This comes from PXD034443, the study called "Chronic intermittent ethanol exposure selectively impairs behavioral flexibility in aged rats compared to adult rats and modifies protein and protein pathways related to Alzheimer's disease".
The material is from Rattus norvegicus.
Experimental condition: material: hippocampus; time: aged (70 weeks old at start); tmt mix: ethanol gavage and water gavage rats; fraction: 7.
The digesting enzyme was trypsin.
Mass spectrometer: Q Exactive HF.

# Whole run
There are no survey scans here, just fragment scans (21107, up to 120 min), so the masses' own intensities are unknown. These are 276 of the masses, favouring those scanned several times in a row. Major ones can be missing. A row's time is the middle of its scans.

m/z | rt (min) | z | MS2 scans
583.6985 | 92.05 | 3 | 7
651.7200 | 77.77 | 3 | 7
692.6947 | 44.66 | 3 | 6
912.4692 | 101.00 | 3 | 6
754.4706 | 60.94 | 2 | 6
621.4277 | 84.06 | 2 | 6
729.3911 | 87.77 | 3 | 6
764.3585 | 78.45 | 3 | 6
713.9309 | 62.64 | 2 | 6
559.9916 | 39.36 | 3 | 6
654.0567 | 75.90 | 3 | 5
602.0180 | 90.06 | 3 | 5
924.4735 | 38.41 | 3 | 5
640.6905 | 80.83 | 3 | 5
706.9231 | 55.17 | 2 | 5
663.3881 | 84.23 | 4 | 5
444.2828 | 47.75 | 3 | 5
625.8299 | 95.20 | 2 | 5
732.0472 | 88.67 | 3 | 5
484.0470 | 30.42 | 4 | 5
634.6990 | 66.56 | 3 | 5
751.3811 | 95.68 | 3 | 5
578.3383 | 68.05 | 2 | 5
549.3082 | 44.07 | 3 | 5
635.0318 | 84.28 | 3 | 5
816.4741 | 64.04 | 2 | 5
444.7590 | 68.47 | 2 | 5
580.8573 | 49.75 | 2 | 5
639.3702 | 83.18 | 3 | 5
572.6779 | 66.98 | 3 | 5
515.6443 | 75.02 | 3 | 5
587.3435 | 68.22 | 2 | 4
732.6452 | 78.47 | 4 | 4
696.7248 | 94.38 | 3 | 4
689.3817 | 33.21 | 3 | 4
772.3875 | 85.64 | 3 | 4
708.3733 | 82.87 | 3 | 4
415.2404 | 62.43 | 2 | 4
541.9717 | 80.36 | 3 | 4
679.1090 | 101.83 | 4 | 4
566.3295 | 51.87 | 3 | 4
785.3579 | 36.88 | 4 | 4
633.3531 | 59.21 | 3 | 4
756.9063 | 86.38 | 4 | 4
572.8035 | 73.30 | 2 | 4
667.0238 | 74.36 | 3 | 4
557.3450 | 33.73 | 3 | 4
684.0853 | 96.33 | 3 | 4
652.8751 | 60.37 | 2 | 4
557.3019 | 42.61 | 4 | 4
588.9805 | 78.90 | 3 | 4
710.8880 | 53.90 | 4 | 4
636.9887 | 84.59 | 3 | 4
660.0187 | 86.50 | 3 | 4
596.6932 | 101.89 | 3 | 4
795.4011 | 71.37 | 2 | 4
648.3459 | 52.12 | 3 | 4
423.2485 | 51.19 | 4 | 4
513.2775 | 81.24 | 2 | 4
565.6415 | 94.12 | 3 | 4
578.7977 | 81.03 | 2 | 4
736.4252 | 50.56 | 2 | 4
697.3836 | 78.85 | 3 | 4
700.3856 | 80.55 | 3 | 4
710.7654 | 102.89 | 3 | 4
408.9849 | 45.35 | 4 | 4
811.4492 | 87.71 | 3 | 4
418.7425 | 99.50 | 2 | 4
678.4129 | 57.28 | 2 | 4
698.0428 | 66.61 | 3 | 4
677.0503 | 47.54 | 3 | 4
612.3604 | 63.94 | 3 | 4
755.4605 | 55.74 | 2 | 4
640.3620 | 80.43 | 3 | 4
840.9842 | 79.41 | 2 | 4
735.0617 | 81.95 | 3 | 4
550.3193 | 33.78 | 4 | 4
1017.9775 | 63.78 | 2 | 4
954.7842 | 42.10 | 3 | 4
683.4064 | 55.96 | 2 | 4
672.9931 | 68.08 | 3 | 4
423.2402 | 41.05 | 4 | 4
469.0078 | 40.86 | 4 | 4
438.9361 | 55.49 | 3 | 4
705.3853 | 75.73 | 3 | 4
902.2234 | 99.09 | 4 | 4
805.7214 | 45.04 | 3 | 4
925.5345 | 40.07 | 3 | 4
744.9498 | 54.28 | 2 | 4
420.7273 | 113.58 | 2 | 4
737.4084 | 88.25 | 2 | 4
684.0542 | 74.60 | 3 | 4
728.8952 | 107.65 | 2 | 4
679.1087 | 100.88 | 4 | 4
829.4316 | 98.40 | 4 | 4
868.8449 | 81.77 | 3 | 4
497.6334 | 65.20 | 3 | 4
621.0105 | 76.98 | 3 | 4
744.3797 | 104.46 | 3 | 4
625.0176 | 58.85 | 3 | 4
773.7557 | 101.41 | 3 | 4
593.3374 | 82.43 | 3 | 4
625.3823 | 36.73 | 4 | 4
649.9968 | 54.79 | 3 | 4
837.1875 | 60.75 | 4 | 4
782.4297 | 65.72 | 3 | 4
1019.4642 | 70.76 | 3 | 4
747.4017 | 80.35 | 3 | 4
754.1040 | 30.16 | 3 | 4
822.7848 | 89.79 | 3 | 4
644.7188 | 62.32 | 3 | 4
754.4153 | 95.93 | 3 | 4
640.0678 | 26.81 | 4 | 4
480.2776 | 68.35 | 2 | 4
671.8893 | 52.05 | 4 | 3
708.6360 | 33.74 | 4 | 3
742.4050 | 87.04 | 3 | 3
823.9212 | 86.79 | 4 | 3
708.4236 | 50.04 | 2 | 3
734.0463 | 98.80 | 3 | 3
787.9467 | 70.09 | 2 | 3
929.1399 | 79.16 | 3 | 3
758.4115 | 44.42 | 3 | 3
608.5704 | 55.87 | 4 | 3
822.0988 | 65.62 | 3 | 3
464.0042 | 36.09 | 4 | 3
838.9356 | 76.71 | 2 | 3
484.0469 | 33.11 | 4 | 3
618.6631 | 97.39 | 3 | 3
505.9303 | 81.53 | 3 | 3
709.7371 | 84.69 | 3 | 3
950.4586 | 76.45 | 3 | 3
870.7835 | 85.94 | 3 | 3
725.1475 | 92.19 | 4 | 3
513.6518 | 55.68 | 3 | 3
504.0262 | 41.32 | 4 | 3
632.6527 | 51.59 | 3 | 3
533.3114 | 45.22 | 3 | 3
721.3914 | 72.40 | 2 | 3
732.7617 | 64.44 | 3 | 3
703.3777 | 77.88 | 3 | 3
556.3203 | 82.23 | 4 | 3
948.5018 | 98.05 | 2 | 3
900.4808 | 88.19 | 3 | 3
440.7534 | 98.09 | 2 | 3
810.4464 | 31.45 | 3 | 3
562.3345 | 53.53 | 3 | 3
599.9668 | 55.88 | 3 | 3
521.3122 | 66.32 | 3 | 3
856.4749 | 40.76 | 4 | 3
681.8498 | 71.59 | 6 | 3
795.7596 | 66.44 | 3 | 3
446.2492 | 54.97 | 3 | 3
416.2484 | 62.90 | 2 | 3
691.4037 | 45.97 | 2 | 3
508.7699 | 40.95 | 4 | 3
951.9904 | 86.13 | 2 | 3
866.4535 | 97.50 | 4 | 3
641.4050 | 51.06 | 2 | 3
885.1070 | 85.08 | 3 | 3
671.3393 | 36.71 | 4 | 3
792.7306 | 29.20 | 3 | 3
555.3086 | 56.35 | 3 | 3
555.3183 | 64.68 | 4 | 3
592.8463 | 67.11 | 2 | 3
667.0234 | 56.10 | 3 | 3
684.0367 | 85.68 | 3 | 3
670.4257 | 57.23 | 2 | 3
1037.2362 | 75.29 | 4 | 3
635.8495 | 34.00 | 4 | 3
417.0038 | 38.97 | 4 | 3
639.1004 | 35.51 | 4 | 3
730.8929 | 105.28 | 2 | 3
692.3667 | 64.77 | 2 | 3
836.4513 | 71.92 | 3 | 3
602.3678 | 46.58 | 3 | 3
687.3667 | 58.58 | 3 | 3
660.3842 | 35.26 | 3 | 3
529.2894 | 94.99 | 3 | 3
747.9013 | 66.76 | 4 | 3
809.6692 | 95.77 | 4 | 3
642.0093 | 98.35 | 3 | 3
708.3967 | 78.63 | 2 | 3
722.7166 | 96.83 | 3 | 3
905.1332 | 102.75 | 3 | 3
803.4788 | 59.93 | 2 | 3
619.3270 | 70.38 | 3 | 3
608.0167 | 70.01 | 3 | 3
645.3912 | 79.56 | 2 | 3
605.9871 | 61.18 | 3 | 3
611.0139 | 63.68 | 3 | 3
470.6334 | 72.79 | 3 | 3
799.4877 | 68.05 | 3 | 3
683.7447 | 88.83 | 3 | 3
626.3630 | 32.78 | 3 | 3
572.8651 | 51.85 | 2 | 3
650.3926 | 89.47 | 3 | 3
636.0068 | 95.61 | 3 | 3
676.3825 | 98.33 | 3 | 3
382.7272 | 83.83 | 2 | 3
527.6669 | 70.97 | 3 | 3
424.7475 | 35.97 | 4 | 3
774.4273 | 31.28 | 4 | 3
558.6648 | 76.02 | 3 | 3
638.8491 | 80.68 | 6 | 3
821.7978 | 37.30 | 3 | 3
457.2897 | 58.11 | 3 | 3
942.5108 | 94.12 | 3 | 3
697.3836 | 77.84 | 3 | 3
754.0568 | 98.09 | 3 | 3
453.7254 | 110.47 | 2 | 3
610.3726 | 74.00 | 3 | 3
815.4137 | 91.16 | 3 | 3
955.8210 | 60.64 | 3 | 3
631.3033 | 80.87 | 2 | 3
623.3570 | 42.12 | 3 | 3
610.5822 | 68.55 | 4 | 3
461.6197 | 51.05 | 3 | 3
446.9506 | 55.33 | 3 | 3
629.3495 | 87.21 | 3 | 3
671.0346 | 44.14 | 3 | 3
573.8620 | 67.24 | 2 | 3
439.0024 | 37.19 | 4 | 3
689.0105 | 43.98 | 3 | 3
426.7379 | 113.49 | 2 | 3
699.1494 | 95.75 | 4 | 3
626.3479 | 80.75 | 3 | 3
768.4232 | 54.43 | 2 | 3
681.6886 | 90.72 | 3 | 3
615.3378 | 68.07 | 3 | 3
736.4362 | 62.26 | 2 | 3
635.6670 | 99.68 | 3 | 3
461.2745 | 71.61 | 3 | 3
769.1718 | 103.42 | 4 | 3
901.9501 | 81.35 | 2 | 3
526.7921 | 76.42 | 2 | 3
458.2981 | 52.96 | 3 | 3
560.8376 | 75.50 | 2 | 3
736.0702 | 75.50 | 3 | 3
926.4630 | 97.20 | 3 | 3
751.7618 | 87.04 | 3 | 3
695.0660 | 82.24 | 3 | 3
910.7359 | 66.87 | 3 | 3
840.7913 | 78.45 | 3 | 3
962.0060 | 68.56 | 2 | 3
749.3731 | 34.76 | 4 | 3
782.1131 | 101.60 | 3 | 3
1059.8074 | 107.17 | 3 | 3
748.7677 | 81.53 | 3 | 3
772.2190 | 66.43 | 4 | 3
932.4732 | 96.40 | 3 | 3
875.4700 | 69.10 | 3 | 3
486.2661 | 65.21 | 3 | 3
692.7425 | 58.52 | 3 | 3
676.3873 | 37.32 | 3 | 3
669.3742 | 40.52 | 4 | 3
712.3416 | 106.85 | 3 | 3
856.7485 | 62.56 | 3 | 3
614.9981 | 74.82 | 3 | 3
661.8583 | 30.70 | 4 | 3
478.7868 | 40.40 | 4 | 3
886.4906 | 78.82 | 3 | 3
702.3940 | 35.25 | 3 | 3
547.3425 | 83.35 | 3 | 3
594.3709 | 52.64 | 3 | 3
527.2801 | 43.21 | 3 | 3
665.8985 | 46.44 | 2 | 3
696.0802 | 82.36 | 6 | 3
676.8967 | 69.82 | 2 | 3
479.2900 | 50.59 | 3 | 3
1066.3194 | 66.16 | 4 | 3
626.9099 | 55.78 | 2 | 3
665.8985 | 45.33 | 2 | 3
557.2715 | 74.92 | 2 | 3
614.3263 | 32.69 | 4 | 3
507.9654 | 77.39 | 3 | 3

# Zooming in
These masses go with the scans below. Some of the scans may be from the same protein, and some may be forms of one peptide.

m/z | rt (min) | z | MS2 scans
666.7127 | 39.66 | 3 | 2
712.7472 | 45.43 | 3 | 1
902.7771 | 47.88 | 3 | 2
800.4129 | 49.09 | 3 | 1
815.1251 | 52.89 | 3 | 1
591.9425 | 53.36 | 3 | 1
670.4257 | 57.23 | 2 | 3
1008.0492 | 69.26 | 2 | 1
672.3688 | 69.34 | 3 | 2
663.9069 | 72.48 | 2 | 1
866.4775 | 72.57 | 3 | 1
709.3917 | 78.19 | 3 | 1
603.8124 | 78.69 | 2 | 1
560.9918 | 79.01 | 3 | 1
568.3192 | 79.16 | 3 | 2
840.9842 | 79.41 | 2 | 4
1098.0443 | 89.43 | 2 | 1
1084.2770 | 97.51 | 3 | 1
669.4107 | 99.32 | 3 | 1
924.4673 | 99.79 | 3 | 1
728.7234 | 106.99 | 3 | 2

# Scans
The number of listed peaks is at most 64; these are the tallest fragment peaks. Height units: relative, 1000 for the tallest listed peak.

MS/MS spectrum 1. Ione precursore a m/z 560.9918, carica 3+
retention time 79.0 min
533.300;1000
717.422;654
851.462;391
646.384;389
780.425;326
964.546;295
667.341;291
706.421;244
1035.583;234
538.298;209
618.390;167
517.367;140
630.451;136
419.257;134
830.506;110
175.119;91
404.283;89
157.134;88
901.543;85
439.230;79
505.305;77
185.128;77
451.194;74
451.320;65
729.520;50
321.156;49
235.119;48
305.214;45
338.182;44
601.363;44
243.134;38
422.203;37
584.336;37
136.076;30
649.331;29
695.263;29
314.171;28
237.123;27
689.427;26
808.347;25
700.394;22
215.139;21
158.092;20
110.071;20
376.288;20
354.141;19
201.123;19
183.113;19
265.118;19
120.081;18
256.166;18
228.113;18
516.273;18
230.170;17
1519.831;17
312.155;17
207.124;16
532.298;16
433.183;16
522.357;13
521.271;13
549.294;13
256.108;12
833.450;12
Possible identities:
* (tmtpro)-NNIALALEVTYR - 99%
Peak assignments:
  136.076 Y immonium
  157.134 int. IA-CO
  158.092 y1-NH3
  175.119 y1
  183.113 int. VT-H2O
  185.128 int. IA
  201.123 int. VT
  215.139 int. LE-CO
  237.123 int. TY-CO
  243.134 int. LE
  256.166 int. ALA
  265.118 int. TY
  305.214 tag ion
  314.171 int. ALE
  321.156 y2-NH3
  338.182 y2
  419.257 b1
  422.203 y3-NH3
  439.230 y3
  505.305 a2
  516.273 b2-NH3
  521.271 y4-NH3
  533.300 b2
  538.298 y4
  618.390 a3
  646.384 b3
  649.331 y5-H2O
  667.341 y5
  689.427 a4
  700.394 b4-NH3
  717.422 b4
  780.425 y6
  830.506 b5
  833.450 y7-H2O
  851.462 y7
  901.543 b6
  964.546 y8
  1035.583 y9

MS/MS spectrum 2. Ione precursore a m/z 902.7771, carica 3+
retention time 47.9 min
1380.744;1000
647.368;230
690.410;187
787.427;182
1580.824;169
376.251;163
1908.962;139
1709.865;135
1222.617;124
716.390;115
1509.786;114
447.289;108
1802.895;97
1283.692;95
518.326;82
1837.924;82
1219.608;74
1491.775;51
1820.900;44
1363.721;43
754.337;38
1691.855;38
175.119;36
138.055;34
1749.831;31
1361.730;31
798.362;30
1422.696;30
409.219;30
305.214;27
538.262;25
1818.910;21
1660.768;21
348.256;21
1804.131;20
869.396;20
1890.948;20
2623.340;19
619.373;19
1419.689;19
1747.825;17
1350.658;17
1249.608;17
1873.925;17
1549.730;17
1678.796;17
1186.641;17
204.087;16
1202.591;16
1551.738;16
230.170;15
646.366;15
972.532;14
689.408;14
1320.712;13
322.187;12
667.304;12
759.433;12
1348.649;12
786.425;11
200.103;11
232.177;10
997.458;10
Possible identities:
* (tmtpro)-AAAEC(triox)AQEAEPPK(tmtpro)SEESFR - 90%
Peak assignments:
  175.119 y1
  200.103 int. AQ
  305.214 tag ion
  322.187 y2
  348.256 a1
  376.251 b1
  409.219 y3
  447.289 b2
  518.326 b3
  538.262 y4
  619.373 a4
  647.368 b4
  667.304 y5
  754.337 y6
  798.362 b5
  869.396 b6
  972.532 int. PPK(tmtpro)SEE
  997.458 b7
  1186.641 y7
  1283.692 y8
  1363.721 y9-NH3
  1380.744 y9
  1491.775 y10-H2O
  1509.786 y10
  1580.824 y11
  1691.855 y12-H2O
  1709.865 y12
  1820.900 y13-NH3
  1837.924 y13
  1890.948 y14-H2O
  1908.962 y14

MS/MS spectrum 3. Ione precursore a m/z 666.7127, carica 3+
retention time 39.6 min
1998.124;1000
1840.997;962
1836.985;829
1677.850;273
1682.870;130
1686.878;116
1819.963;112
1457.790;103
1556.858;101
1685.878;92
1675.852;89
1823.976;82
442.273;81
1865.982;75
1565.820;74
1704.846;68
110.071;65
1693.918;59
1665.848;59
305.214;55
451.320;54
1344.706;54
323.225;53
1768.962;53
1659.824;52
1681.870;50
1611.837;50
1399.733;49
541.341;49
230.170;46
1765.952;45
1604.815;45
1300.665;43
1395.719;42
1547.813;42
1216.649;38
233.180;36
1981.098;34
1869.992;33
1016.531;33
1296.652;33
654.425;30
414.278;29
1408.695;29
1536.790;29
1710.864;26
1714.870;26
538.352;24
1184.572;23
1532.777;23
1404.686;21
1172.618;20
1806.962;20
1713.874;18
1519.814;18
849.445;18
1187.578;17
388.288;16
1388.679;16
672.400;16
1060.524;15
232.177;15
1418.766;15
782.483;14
Possible identities:
* (tmtpro)-HVIQSISAQQEK(tmtpro) + a sodium ion in place of a proton (+21.982 Da) (site open) - 40%
* other - 60%
Peak assignments:
  110.071 H immonium
  305.214 tag ion
  414.278 a1
  442.273 b1
  451.320 y1
  541.341 b2
  654.425 b3
  782.483 b4
  1016.531 y6
  1216.649 y8
  1344.706 y9
  1457.790 y10
  1519.814 a11
  1547.813 b11
  1556.858 y11
  1998.124 precursor

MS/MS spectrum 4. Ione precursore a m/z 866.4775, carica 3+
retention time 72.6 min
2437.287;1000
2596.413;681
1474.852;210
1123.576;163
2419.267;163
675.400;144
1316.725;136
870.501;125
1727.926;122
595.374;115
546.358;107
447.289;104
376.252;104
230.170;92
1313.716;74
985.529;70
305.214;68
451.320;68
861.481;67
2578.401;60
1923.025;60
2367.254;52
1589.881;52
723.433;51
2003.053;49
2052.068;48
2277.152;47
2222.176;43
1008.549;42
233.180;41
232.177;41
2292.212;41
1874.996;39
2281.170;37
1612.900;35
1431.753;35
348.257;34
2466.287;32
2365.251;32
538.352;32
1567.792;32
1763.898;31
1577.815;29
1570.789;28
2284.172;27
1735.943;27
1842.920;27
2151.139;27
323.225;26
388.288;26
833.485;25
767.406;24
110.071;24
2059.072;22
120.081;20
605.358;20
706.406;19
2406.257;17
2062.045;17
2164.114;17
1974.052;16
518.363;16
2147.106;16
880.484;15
Possible identities:
* (tmtpro)-AAVEWFDGK(tmtpro)DFQGSK(tmtpro) - 99%
Peak assignments:
  120.081 F immonium
  305.214 tag ion
  348.257 a1
  376.252 b1
  447.289 b2
  451.320 y1
  518.363 a3
  538.352 y2
  546.358 b3
  595.374 y3
  605.358 int. DGK(tmtpro)
  675.400 b4
  706.406 y4-NH3
  723.433 y4
  833.485 a5
  861.481 b5
  870.501 y5
  985.529 y6
  1008.549 b6
  1123.576 b7
  1474.852 y8
  1589.881 y9
  1612.900 b9
  1727.926 b10
  1874.996 b11
  1923.025 y11
  2003.053 b12
  2052.068 y12
  2147.106 b14
  2151.139 y13
  2222.176 y14

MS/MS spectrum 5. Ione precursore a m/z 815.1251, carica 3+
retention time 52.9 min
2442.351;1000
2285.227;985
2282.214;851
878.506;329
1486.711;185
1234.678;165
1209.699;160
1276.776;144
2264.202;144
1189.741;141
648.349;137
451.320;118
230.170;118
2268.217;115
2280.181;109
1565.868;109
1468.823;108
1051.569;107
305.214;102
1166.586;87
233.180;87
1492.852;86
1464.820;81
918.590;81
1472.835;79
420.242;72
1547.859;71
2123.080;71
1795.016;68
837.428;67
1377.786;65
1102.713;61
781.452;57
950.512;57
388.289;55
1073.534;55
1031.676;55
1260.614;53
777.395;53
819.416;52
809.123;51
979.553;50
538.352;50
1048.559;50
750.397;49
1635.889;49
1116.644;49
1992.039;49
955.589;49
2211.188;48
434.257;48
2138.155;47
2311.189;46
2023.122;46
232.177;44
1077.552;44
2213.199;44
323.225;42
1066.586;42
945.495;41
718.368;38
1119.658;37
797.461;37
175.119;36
Possible identities:
* (tmtpro)-EVDEK(tmtpro)PASTPWGSK(tmtpro) - 99%
Peak assignments:
  305.214 tag ion
  434.257 b1
  451.320 y1
  538.352 y2
  648.349 b3
  777.395 b4
  781.452 y4
  809.123 precursor-H2O^3
  878.506 y5
  979.553 y6
  1066.586 y7
  1209.699 b5
  1234.678 y9
  1377.786 b7
  1464.820 b8
  1547.859 b9-H2O
  1565.868 b9

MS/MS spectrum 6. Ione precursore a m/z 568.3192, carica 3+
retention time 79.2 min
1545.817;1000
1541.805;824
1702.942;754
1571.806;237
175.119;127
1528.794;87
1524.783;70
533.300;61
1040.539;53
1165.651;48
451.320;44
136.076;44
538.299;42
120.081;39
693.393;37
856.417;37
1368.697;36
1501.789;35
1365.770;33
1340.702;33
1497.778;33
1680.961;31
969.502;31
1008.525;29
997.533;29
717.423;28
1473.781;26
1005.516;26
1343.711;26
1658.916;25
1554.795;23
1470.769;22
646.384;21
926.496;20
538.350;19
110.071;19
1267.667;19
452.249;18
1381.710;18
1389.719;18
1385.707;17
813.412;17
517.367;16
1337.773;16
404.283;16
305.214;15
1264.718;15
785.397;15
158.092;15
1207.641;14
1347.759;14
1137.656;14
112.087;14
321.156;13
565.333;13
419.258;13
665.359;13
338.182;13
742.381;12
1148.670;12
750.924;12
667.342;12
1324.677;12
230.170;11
Possible identities:
* (tmtpro)-NNIALALEVTYR, carrying a sodium ion in place of a proton (+21.982 Da) at an undetermined site - 40%
* other - 60%
Peak assignments:
  112.087 R-NH3 immonium
  136.076 Y immonium
  158.092 y1-NH3
  175.119 y1
  305.214 tag ion
  321.156 y2-NH3
  338.182 y2
  419.258 b1
  533.300 b2
  538.299 y4
  646.384 b3
  717.423 b4
  856.417 y7-NH3
  969.502 y8-NH3
  1040.539 y9-NH3
  1137.656 a8
  1165.651 b8
  1264.718 b9
  1267.667 y11-NH3
  1337.773 a10
  1347.759 b10-H2O
  1365.770 b10
  1702.942 precursor

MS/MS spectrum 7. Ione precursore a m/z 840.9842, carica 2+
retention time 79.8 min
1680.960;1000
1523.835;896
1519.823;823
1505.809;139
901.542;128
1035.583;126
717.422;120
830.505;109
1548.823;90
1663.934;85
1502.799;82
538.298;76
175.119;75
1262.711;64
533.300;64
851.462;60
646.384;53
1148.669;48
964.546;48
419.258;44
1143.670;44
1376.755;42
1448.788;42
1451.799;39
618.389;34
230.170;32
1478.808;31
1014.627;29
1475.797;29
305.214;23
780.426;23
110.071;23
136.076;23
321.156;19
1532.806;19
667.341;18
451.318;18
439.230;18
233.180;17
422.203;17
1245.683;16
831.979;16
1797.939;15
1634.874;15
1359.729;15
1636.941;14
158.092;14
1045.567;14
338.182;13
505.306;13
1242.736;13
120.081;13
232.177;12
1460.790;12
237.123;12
The same neutral mass as scan 1, at another charge. Recurring here: scan 1's y2, y3, y4, y5, y6, y7, y8 and y9.
Possible identities:
* (tmtpro)-NNIALALEVTYR - 99%
Peak assignments:
  136.076 Y immonium
  158.092 y1-NH3
  175.119 y1
  305.214 tag ion
  321.156 y2-NH3
  338.182 y2
  419.258 b1
  422.203 y3-NH3
  439.230 y3
  505.306 a2
  533.300 b2
  538.298 y4
  618.389 a3
  646.384 b3
  667.341 y5
  717.422 b4
  780.426 y6
  830.505 b5
  831.979 precursor-H2O^2
  851.462 y7
  901.542 b6
  964.546 y8
  1014.627 b7
  1035.583 y9
  1143.670 b8
  1148.669 y10
  1242.736 b9
  1245.683 y11-NH3
  1262.711 y11
  1680.960 precursor

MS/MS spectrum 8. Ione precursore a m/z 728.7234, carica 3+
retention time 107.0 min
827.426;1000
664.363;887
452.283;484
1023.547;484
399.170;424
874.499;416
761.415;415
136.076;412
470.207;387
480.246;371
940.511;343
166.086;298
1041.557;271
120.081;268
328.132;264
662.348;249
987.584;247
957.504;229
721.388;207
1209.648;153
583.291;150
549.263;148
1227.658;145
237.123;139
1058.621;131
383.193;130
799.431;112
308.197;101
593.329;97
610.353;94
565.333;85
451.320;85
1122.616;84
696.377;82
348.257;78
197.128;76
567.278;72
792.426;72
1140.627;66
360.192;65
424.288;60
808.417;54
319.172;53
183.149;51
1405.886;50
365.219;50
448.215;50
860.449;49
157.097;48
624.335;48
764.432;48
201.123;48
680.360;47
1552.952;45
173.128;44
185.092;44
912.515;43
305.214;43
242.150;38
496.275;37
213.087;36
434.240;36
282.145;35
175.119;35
Possible identities:
* (tmtpro)-FPDYLTVSPPIGDLQAF - 99%
Peak assignments:
  120.081 F immonium
  136.076 Y immonium
  157.097 int. SP-CO
  166.086 y1
  173.128 int. TV-CO
  185.092 int. SP
  201.123 int. TV
  213.087 int. PD
  237.123 y2
  242.150 int. LQ
  282.145 int. SPP
  305.214 tag ion
  308.197 int. PPI
  365.219 int. PPIG
  383.193 int. PIGD
  424.288 a1
  452.283 b1
  480.246 int. PPIGD
  496.275 int. PIGDL
  593.329 int. PPIGDL
  624.335 int. PIGDLQ
  664.363 b3
  799.431 a4
  827.426 b4
  860.449 y8
  912.515 a5
  940.511 b5
  957.504 y9
  1023.547 b6-H2O
  1041.557 b6
  1122.616 b7-H2O
  1140.627 b7
  1209.648 b8-H2O
  1227.658 b8

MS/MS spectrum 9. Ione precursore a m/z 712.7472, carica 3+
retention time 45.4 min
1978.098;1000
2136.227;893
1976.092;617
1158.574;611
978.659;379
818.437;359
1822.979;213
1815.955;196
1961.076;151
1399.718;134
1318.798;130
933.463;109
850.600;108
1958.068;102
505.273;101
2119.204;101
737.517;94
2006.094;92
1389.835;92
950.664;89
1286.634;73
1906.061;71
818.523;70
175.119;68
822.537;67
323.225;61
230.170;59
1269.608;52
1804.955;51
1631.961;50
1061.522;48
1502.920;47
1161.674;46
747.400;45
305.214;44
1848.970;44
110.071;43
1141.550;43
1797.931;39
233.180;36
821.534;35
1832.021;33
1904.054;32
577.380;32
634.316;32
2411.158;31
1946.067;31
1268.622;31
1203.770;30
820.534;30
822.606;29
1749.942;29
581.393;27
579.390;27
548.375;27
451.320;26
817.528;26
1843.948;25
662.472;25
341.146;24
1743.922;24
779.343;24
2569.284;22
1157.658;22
Possible identities:
* (tmtpro)-K(tmtpro)LQPQDALETQTR - 99%
Peak assignments:
  175.119 y1
  305.214 tag ion
  341.146 int. PQD
  505.273 y4
  634.316 y5
  737.517 b1
  747.400 y6
  818.437 y7
  822.606 a2
  850.600 b2
  933.463 y8
  950.664 a3
  978.659 b3
  1061.522 y9
  1141.550 y10-NH3
  1158.574 y10
  1203.770 b5
  1268.622 y11-H2O
  1269.608 y11-NH3
  1286.634 y11
  1318.798 b6
  1389.835 b7
  1399.718 y12
  1502.920 b8
  1631.961 b9
  2136.227 precursor

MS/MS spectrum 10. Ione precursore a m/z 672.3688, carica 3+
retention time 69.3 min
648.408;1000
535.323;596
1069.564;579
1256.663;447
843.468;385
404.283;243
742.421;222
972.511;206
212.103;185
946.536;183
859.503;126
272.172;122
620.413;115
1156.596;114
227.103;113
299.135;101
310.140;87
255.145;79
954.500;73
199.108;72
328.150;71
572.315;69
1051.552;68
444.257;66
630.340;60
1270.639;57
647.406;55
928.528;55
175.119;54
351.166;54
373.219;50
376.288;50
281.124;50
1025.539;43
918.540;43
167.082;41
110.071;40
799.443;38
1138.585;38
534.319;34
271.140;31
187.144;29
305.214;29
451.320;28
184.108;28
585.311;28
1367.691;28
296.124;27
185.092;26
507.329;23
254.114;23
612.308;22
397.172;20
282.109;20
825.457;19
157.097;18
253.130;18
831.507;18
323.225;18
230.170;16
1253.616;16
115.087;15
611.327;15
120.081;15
Possible identities:
* (tmtpro)-VMLPNSPETLGQATPR - 99%
Peak assignments:
  157.097 int. SP-CO
  167.082 int. SP-H2O
  175.119 y1
  184.108 int. PN-CO
  185.092 int. SP
  199.108 int. TP
  212.103 int. PN
  227.103 int. PE
  255.145 y2-NH3
  272.172 y2
  281.124 int. PNS-H2O
  299.135 int. PNS
  305.214 tag ion
  310.140 int. PET-H2O
  328.150 int. PET
  373.219 y3
  376.288 a1
  404.283 b1
  444.257 y4
  507.329 a2
  535.323 b2
  572.315 y5
  611.327 y6-H2O
  612.308 y6-NH3
  620.413 a3
  648.408 b3
  742.421 y7
  825.457 y8-H2O
  831.507 a5
  843.468 y8
  859.503 b5
  918.540 a6
  928.528 b6-H2O
  946.536 b6
  954.500 y9-H2O
  972.511 y9
  1051.552 y10-H2O
  1069.564 y10
  1138.585 y11-H2O
  1156.596 y11
  1253.616 y12-NH3
  1256.663 b9-NH3
  1270.639 y12
  1367.691 y13

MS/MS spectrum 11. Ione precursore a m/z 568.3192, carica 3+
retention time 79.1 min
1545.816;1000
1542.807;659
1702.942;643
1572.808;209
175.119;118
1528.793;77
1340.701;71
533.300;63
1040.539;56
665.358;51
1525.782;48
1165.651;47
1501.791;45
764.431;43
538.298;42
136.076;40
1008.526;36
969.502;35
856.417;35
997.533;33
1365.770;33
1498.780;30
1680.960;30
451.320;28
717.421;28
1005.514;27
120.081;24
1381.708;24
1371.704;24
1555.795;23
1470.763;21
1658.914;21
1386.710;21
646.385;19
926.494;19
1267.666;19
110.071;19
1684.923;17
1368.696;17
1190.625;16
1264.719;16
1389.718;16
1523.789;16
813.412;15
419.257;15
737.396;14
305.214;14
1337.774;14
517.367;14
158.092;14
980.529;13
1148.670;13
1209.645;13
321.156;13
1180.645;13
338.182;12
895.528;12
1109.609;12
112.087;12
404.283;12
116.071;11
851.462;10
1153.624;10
Possible identities:
* (tmtpro)-NNIALALEVTYR with a sodium ion in place of a proton (+21.982 Da) (unlocalised) - 40%
* other - 60%
Peak assignments:
  112.087 R-NH3 immonium
  136.076 Y immonium
  158.092 y1-NH3
  175.119 y1
  305.214 tag ion
  321.156 y2-NH3
  338.182 y2
  419.257 b1
  533.300 b2
  538.298 y4
  646.385 b3
  717.421 b4
  856.417 y7-NH3
  969.502 y8-NH3
  1040.539 y9-NH3
  1153.624 y10-NH3
  1165.651 b8
  1264.719 b9
  1267.666 y11-NH3
  1337.774 a10
  1365.770 b10
  1702.942 precursor

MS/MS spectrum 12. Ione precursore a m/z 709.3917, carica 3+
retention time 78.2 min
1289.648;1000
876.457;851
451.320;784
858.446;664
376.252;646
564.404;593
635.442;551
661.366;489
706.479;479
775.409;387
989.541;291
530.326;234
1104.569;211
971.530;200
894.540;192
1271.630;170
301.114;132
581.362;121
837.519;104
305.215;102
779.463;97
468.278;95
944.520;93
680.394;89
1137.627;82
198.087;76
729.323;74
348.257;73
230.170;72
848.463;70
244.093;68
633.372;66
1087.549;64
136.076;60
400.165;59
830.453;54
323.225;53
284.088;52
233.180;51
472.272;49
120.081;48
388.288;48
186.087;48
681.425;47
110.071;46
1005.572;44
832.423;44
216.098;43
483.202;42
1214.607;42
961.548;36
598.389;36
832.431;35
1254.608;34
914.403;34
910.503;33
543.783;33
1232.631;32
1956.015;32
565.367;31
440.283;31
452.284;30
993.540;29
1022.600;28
Possible identities:
* (tmtpro)-APGMNTIDQGMAALK(tmtpro) - 99%
Peak assignments:
  186.087 int. QG
  198.087 int. NT-H2O
  216.098 int. NT
  244.093 int. DQ
  301.114 int. DQG
  305.215 tag ion
  348.257 a1
  376.252 b1
  400.165 int. PGMN
  451.320 y1
  530.326 b3
  564.404 y2
  633.372 a4
  635.442 y3
  661.366 b4
  706.479 y4
  775.409 b5
  837.519 y5
  848.463 a6
  858.446 b6-H2O
  876.457 b6
  894.540 y6
  961.548 a7
  971.530 b7-H2O
  989.541 b7
  1005.572 y7-NH3
  1022.600 y7
  1087.549 b8-NH3
  1104.569 b8
  1137.627 y8
  1214.607 b9-H2O
  1232.631 b9
  1271.630 b10-H2O
  1289.648 b10

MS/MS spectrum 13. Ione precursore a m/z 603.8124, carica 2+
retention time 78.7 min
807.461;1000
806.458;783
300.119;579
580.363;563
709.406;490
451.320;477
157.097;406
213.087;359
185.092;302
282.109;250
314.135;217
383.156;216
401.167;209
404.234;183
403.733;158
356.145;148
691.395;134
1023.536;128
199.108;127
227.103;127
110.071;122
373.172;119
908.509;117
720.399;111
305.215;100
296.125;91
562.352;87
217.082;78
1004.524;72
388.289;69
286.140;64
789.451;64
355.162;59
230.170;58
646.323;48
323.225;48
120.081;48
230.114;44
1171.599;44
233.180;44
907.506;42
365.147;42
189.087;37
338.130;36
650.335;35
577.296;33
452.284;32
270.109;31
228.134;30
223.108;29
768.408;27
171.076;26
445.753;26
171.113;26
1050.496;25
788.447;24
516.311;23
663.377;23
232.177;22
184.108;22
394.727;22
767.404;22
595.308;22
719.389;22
Possible identities:
* (ac)-EQTEPEK(tmtpro) - 35%
* other - 65%
Peak assignments:
  282.109 b2-H2O
  300.119 b2
  305.215 tag ion
  356.145 int. EPE
  373.172 a3
  383.156 b3-H2O
  394.727 y4-H2O^2
  401.167 b3
  403.733 y4^2
  451.320 y1
  562.352 y2-H2O
  580.363 y2
  788.447 y4-H2O
  806.458 y4
  907.506 y5

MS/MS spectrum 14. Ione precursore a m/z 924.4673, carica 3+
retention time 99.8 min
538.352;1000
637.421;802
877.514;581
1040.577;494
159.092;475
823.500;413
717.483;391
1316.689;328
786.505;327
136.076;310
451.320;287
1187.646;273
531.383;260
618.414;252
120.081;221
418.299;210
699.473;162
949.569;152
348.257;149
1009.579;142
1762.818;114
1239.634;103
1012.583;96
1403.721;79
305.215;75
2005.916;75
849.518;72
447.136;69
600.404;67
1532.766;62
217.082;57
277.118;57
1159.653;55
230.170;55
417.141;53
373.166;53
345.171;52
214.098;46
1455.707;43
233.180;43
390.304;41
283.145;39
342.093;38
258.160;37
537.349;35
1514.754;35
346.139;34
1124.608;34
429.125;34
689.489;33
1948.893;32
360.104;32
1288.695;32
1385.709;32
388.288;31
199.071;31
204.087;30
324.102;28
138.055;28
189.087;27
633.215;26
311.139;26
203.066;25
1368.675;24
Possible identities:
* (tmtpro)-LISVC(cam)YFESEN(deam)DWWVSK(tmtpro) - 99%
Peak assignments:
  120.081 F immonium
  136.076 Y immonium
  159.092 W immonium
  189.087 int. ES-CO
  199.071 int. ES-H2O
  217.082 int. ES
  277.118 int. FE
  283.145 int. YF-CO
  305.215 tag ion
  311.139 int. YF
  324.102 int. C(cam)Y
  342.093 int. EN(deam)D-H2O
  345.171 int. WW-CO
  360.104 int. EN(deam)D
  373.166 int. WW
  390.304 a1
  417.141 int. N(deam)DW
  418.299 b1
  447.136 int. SEN(deam)D
  451.320 y1
  531.383 b2
  538.352 y2
  600.404 b3-H2O
  618.414 b3
  637.421 y3
  689.489 a4
  699.473 b4-H2O
  717.483 b4
  823.500 y4
  849.518 a5
  877.514 b5
  1009.579 y5
  1012.583 a6
  1040.577 b6
  1124.608 y6
  1159.653 a7
  1187.646 b7
  1239.634 y7
  1288.695 a8
  1316.689 b8
  1368.675 y8
  1385.709 b9-H2O
  1403.721 b9
  1455.707 y9
  1514.754 b10-H2O
  1532.766 b10
  1762.818 b12
  1948.893 b13

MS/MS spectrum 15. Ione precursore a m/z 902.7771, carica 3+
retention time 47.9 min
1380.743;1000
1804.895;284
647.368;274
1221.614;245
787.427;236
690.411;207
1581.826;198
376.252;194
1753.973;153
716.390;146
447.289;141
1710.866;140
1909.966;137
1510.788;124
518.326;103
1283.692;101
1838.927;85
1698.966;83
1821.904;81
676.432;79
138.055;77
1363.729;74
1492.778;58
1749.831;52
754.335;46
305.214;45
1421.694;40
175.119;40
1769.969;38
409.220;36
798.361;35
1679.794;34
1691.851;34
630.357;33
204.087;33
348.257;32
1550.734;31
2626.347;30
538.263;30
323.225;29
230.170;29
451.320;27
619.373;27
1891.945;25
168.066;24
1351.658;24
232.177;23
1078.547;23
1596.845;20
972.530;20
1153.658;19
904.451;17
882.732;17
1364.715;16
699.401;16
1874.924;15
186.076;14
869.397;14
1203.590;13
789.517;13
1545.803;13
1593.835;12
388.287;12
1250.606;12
The same precursor as scan 2 and at about the same time. The peaks in common include scan 2's b5, b6, y1, y3, y4, y6, y8 and y9.
Possible identities:
* (tmtpro)-AAAEC(triox)AQEAEPPK(tmtpro)SEESFR - 90%
Peak assignments:
  175.119 y1
  305.214 tag ion
  348.257 a1
  376.252 b1
  409.220 y3
  447.289 b2
  518.326 b3
  538.263 y4
  619.373 a4
  647.368 b4
  754.335 y6
  798.361 b5
  869.397 b6
  972.530 int. PPK(tmtpro)SEE
  1283.692 y8
  1363.729 y9-NH3
  1380.743 y9
  1691.851 y12-H2O
  1891.945 y14-NH3

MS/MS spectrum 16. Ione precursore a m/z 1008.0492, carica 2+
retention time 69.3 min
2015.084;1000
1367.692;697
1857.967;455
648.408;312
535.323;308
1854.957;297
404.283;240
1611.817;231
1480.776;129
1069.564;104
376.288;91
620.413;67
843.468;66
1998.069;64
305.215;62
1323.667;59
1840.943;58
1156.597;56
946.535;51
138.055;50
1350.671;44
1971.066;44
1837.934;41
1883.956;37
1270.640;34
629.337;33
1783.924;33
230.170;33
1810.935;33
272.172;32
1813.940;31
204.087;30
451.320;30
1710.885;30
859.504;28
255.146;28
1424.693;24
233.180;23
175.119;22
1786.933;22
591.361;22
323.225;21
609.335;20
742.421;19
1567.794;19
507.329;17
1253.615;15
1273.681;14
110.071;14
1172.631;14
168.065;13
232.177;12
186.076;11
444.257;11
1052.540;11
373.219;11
Same neutral mass as scan 10, at another charge and at about the same time. The peaks in common include scan 10's y3, y4, y7, y8, y10, y11, y12 and y13.
Possible identities:
* (tmtpro)-VMLPNSPETLGQATPR - 99%
Peak assignments:
  175.119 y1
  255.146 y2-NH3
  272.172 y2
  305.215 tag ion
  373.219 y3
  376.288 a1
  404.283 b1
  444.257 y4
  507.329 a2
  535.323 b2
  620.413 a3
  629.337 y6
  648.408 b3
  742.421 y7
  843.468 y8
  859.504 b5
  946.535 b6
  1052.540 y10-NH3
  1069.564 y10
  1156.597 y11
  1172.631 b8
  1253.615 y12-NH3
  1270.640 y12
  1273.681 b9
  1350.671 y13-NH3
  1367.692 y13
  1480.776 y14
  1611.817 y15
  2015.084 precursor

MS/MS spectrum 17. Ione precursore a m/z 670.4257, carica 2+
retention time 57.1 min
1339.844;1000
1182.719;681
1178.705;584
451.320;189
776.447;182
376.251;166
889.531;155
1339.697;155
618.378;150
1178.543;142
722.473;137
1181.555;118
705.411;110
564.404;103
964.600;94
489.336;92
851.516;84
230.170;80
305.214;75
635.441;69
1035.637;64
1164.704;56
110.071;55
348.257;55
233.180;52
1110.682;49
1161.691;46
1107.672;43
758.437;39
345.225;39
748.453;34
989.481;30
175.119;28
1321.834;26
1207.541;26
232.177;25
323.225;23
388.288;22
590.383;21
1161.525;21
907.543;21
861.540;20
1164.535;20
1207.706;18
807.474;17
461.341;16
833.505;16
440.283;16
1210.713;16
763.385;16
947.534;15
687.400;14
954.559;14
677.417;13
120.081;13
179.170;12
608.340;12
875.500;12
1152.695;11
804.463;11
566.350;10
Possible identities:
* (tmtpro)-ALESALK(tmtpro) - 99%
Peak assignments:
  305.214 tag ion
  348.257 a1
  376.251 b1
  451.320 y1
  461.341 a2
  489.336 b2
  564.404 y2
  590.383 a3
  618.378 b3
  635.441 y3
  677.417 a4
  687.400 b4-H2O
  705.411 b4
  722.473 y4
  748.453 a5
  758.437 b5-H2O
  776.447 b5
  833.505 y5-H2O
  851.516 y5
  861.540 a6
  889.531 b6
  964.600 y6
  1339.844 precursor

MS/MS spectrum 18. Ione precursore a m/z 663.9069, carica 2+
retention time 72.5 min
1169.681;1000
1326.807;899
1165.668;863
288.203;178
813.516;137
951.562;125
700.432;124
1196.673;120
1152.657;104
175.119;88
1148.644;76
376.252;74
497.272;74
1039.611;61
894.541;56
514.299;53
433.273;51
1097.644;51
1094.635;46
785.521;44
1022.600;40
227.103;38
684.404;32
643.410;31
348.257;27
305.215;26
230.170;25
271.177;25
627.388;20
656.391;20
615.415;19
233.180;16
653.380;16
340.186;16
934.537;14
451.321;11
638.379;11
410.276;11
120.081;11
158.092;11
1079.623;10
Possible identities:
* (tmtpro)-AGPLGLPEIR - 99%
Peak assignments:
  158.092 y1-NH3
  175.119 y1
  271.177 y2-NH3
  288.203 y2
  305.215 tag ion
  340.186 int. LPE
  348.257 a1
  376.252 b1
  433.273 b2
  497.272 y4-NH3
  514.299 y4
  615.415 a4
  627.388 y5
  643.410 b4
  684.404 y6
  700.432 b5
  785.521 a6
  813.516 b6
  894.541 y8
  934.537 y9-NH3
  951.562 y9
  1039.611 b8
  1326.807 precursor

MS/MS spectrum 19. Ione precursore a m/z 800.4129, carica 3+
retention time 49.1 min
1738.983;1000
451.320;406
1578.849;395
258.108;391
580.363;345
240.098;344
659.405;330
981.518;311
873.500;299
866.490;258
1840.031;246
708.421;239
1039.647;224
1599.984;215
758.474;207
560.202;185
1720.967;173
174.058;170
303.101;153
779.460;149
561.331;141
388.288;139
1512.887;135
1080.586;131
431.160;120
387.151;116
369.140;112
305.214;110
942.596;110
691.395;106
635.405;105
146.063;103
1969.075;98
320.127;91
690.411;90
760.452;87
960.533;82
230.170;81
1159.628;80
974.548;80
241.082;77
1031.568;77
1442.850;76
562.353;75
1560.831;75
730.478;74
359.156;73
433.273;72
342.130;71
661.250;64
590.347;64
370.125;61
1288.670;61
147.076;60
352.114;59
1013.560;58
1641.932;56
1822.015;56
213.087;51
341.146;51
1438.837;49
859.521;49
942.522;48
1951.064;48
Possible identities:
* (ac)-MEQETPEK(tmtpro)VDSAQEK(tmtpro) - 99%
Peak assignments:
  146.063 a1
  174.058 b1
  240.098 int. EQ-H2O
  258.108 int. EQ
  303.101 b2
  305.214 tag ion
  341.146 int. QET-H2O
  359.156 int. QET
  369.140 int. EQE-H2O
  387.151 int. EQE
  431.160 b3
  451.320 y1
  560.202 b4
  562.353 y2-H2O
  580.363 y2
  659.405 int. PEK(tmtpro)
  661.250 b5
  690.411 y3-H2O
  691.395 y3-NH3
  708.421 y3
  758.474 int. PEK(tmtpro)V
  760.452 int. TPEK(tmtpro)
  779.460 y4
  866.490 y5
  873.500 int. PEK(tmtpro)VD
  960.533 int. PEK(tmtpro)VDS
  981.518 y6
  1080.586 y7
  1512.887 y8
  1641.932 y9
  1720.967 y10-H2O
  1738.983 y10
  1822.015 y11-H2O
  1840.031 y11
  1951.064 y12-H2O
  1969.075 y12

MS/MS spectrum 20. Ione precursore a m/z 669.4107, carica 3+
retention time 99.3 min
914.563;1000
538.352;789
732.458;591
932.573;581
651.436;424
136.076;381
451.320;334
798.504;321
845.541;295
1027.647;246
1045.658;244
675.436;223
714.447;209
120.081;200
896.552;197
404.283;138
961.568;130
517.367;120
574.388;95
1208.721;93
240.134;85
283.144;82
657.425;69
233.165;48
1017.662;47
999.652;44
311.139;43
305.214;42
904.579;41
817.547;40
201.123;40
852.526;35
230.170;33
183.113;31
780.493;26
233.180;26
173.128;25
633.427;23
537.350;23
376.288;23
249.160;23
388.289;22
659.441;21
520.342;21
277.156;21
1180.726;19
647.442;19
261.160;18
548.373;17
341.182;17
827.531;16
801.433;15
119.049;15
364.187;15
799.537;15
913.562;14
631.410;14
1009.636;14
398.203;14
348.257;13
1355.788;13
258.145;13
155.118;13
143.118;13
Possible identities:
* (tmtpro)-VLGTGLSLYFLSK(tmtpro) - 99%
Peak assignments:
  120.081 F immonium
  136.076 Y immonium
  173.128 int. LS-CO
  183.113 int. LS-H2O
  201.123 int. LS
  233.165 int. FL-CO
  240.134 int. GLS-H2O
  249.160 int. LY-CO
  258.145 int. GLS
  261.160 int. FL
  277.156 int. LY
  283.144 int. YF-CO
  305.214 tag ion
  311.139 int. YF
  364.187 int. SLY
  376.288 a1
  404.283 b1
  451.320 y1
  517.367 b2
  520.342 y2-H2O
  538.352 y2
  574.388 b3
  633.427 y3-H2O
  647.442 a4
  651.436 y3
  657.425 b4-H2O
  675.436 b4
  714.447 b5-H2O
  732.458 b5
  780.493 y4-H2O
  798.504 y4
  817.547 a6
  827.531 b6-H2O
  845.541 b6
  904.579 a7
  914.563 b7-H2O
  932.573 b7
  961.568 y5
  1017.662 a8
  1027.647 b8-H2O
  1045.658 b8
  1180.726 a9
  1208.721 b9
  1355.788 b10

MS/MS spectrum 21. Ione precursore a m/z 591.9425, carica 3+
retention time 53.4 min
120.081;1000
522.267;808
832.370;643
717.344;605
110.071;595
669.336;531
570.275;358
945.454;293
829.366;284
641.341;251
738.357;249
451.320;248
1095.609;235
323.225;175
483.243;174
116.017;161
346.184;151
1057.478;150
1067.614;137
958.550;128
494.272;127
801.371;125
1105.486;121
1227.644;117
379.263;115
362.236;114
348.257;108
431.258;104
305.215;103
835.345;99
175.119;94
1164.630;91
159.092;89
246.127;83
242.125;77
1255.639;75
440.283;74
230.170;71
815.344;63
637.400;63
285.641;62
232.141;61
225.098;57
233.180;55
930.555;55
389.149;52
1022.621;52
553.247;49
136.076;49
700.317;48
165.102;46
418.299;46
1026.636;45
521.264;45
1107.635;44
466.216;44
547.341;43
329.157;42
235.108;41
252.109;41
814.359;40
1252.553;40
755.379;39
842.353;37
Possible identities:
* (tmtpro)-GC(cam)FC(cam)LDFSHNGR - 99%
Peak assignments:
  110.071 H immonium
  120.081 F immonium
  175.119 y1
  225.098 int. SH
  232.141 y2
  235.108 int. FS
  242.125 y4^2
  252.109 int. HN
  285.641 y5^2
  305.215 tag ion
  329.157 y3-NH3
  346.184 y3
  362.236 b1
  389.149 int. C(cam)LD
  466.216 y4-NH3
  483.243 y4
  494.272 a2
  522.267 b2
  553.247 y9^2
  570.275 y5
  641.341 a3
  669.336 b3
  700.317 y6-NH3
  717.344 y6
  801.371 a4
  814.359 y7-H2O
  815.344 y7-NH3
  829.366 b4
  832.370 y7
  945.454 y8
  1057.478 b6
  1105.486 y9
  1252.553 y10

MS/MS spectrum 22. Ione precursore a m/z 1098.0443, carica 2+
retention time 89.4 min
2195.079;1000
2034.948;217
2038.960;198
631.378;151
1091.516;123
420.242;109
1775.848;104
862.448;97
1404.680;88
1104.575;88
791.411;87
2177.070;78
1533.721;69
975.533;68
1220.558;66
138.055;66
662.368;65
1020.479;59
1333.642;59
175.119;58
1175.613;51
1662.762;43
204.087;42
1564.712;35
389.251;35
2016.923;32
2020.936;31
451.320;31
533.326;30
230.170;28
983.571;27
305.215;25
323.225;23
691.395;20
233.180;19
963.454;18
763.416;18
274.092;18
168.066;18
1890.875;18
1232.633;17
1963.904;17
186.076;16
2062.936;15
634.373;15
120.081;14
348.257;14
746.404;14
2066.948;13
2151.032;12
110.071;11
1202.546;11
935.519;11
Possible identities:
* (tmtpro)-DLEEALEAGGC(cam)DLETLR - 99%
Peak assignments:
  175.119 y1
  305.215 tag ion
  389.251 y3
  420.242 b1
  533.326 b2
  631.378 y5
  634.373 a3
  662.368 b3
  746.404 y6
  763.416 a4
  791.411 b4
  862.448 b5
  963.454 y8
  975.533 b6
  1020.479 y9
  1091.516 y10
  1104.575 b7
  1175.613 b8
  1202.546 y11-H2O
  1220.558 y11
  1232.633 b9
  1333.642 y12
  1404.680 y13
  1533.721 y14
  1564.712 b12
  1662.762 y15
  1775.848 y16
  2195.079 precursor

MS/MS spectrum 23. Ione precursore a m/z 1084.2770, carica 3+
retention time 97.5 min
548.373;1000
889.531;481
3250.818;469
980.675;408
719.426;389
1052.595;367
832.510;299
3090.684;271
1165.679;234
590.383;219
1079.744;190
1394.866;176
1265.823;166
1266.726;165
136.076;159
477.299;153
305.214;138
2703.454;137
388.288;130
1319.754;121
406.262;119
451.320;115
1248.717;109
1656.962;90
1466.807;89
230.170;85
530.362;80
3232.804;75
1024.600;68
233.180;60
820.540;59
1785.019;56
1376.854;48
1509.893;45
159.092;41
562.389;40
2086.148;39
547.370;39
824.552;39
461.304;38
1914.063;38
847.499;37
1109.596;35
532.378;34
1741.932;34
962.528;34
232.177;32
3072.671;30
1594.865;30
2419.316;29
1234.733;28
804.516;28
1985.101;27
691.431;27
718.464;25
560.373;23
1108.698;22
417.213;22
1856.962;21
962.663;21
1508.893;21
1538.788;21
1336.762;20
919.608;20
Possible identities:
* (tmtpro)-TAIELGYLTAEQFDEWVK(tmtpro)PK(tmtpro) - 99%
Peak assignments:
  136.076 Y immonium
  159.092 W immonium
  305.214 tag ion
  406.262 b1
  451.320 y1
  477.299 b2
  530.362 y2-H2O
  532.378 int. VK(tmtpro)
  548.373 y2
  562.389 a3
  590.383 b3
  691.431 a4
  719.426 b4
  804.516 a5
  832.510 b5
  847.499 int. EWVK(tmtpro)
  889.531 b6
  962.663 y3-H2O
  980.675 y3
  1024.600 a7
  1052.595 b7
  1079.744 y4
  1165.679 b8
  1248.717 b9-H2O
  1265.823 y5
  1266.726 b9
  1319.754 b10-H2O
  1376.854 y6-H2O
  1394.866 y6
  1466.807 b11
  1509.893 y7
  1594.865 b12
  1656.962 y8
  1741.932 b13
  1785.019 y9
  1856.962 b14
  1914.063 y10
  1985.101 y11
  2086.148 y12
  2419.316 y15
  2703.454 b18
  3250.818 precursor

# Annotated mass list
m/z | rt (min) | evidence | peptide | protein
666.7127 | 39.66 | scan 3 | (tmtpro)-HVIQSISAQQEK(tmtpro) and a sodium ion in place of a proton (+21.982 Da), position not fixed by the fragments (only a guess) | Atp5pb, if the peptide is right
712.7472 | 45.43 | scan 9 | (tmtpro)-K(tmtpro)LQPQDALETQTR | Rnmt
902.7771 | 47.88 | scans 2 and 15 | (tmtpro)-AAAEC(triox)AQEAEPPK(tmtpro)SEESFR | Unc13a
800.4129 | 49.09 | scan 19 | (ac)-MEQETPEK(tmtpro)VDSAQEK(tmtpro) | Ahi1
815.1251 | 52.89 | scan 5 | (tmtpro)-EVDEK(tmtpro)PASTPWGSK(tmtpro) | Arpc1a
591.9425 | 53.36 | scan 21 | (tmtpro)-GC(cam)FC(cam)LDFSHNGR | Ahi1
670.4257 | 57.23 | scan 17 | (tmtpro)-ALESALK(tmtpro) | Kif5c (or a close relative)
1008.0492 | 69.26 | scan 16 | (tmtpro)-VMLPNSPETLGQATPR | Eef1d
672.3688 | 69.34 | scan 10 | (tmtpro)-VMLPNSPETLGQATPR | Eef1d
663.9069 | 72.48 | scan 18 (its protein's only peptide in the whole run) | (tmtpro)-AGPLGLPEIR | Phactr1 (rests on one peptide)
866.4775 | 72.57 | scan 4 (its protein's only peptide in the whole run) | (tmtpro)-AAVEWFDGK(tmtpro)DFQGSK(tmtpro) | Ewsr1 (rests on one peptide)
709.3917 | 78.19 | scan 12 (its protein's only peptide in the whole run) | (tmtpro)-APGMNTIDQGMAALK(tmtpro) | Ythdf2 (rests on one peptide)
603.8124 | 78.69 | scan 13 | (ac)-EQTEPEK(tmtpro) (only a guess) | -
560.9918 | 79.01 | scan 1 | (tmtpro)-NNIALALEVTYR | Atp5pb
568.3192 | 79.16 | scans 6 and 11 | (tmtpro)-NNIALALEVTYR plus a sodium ion in place of a proton (+21.982 Da), site not determined (only a guess) | Atp5pb, if the peptide is right
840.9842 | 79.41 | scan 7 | (tmtpro)-NNIALALEVTYR | Atp5pb
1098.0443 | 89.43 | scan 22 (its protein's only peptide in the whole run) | (tmtpro)-DLEEALEAGGC(cam)DLETLR | Tbc1d23 (rests on one peptide)
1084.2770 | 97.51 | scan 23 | (tmtpro)-TAIELGYLTAEQFDEWVK(tmtpro)PK(tmtpro) | Fh
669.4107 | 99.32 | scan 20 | (tmtpro)-VLGTGLSLYFLSK(tmtpro) | Atp5pb
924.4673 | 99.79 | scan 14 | (tmtpro)-LISVC(cam)YFESEN(deam)DWWVSK(tmtpro) | Arpc1a
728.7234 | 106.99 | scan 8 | (tmtpro)-FPDYLTVSPPIGDLQAF | Rars1

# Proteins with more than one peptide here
- Scans 1, 7 and 20: 2 peptides of ATP synthase peripheral stalk subunit b, mitochondrial (Atp5pb, P19511). These scans cover residues 78-90 and 172-183 of its 256 residues. Scans 3, 6 and 11 may belong here too.
- Scans 5 and 14: 2 peptides of Actin-related protein 2/3 complex subunit 1A (Arpc1a, Q99PD4). These scans cover residues 119-135 and 175-188 of its 370 residues.
- Scans 19 and 21: 2 peptides of Jouberin (Ahi1, Q6DTM3). These scans cover residues 1-15 and 462-473 of its 1047 residues.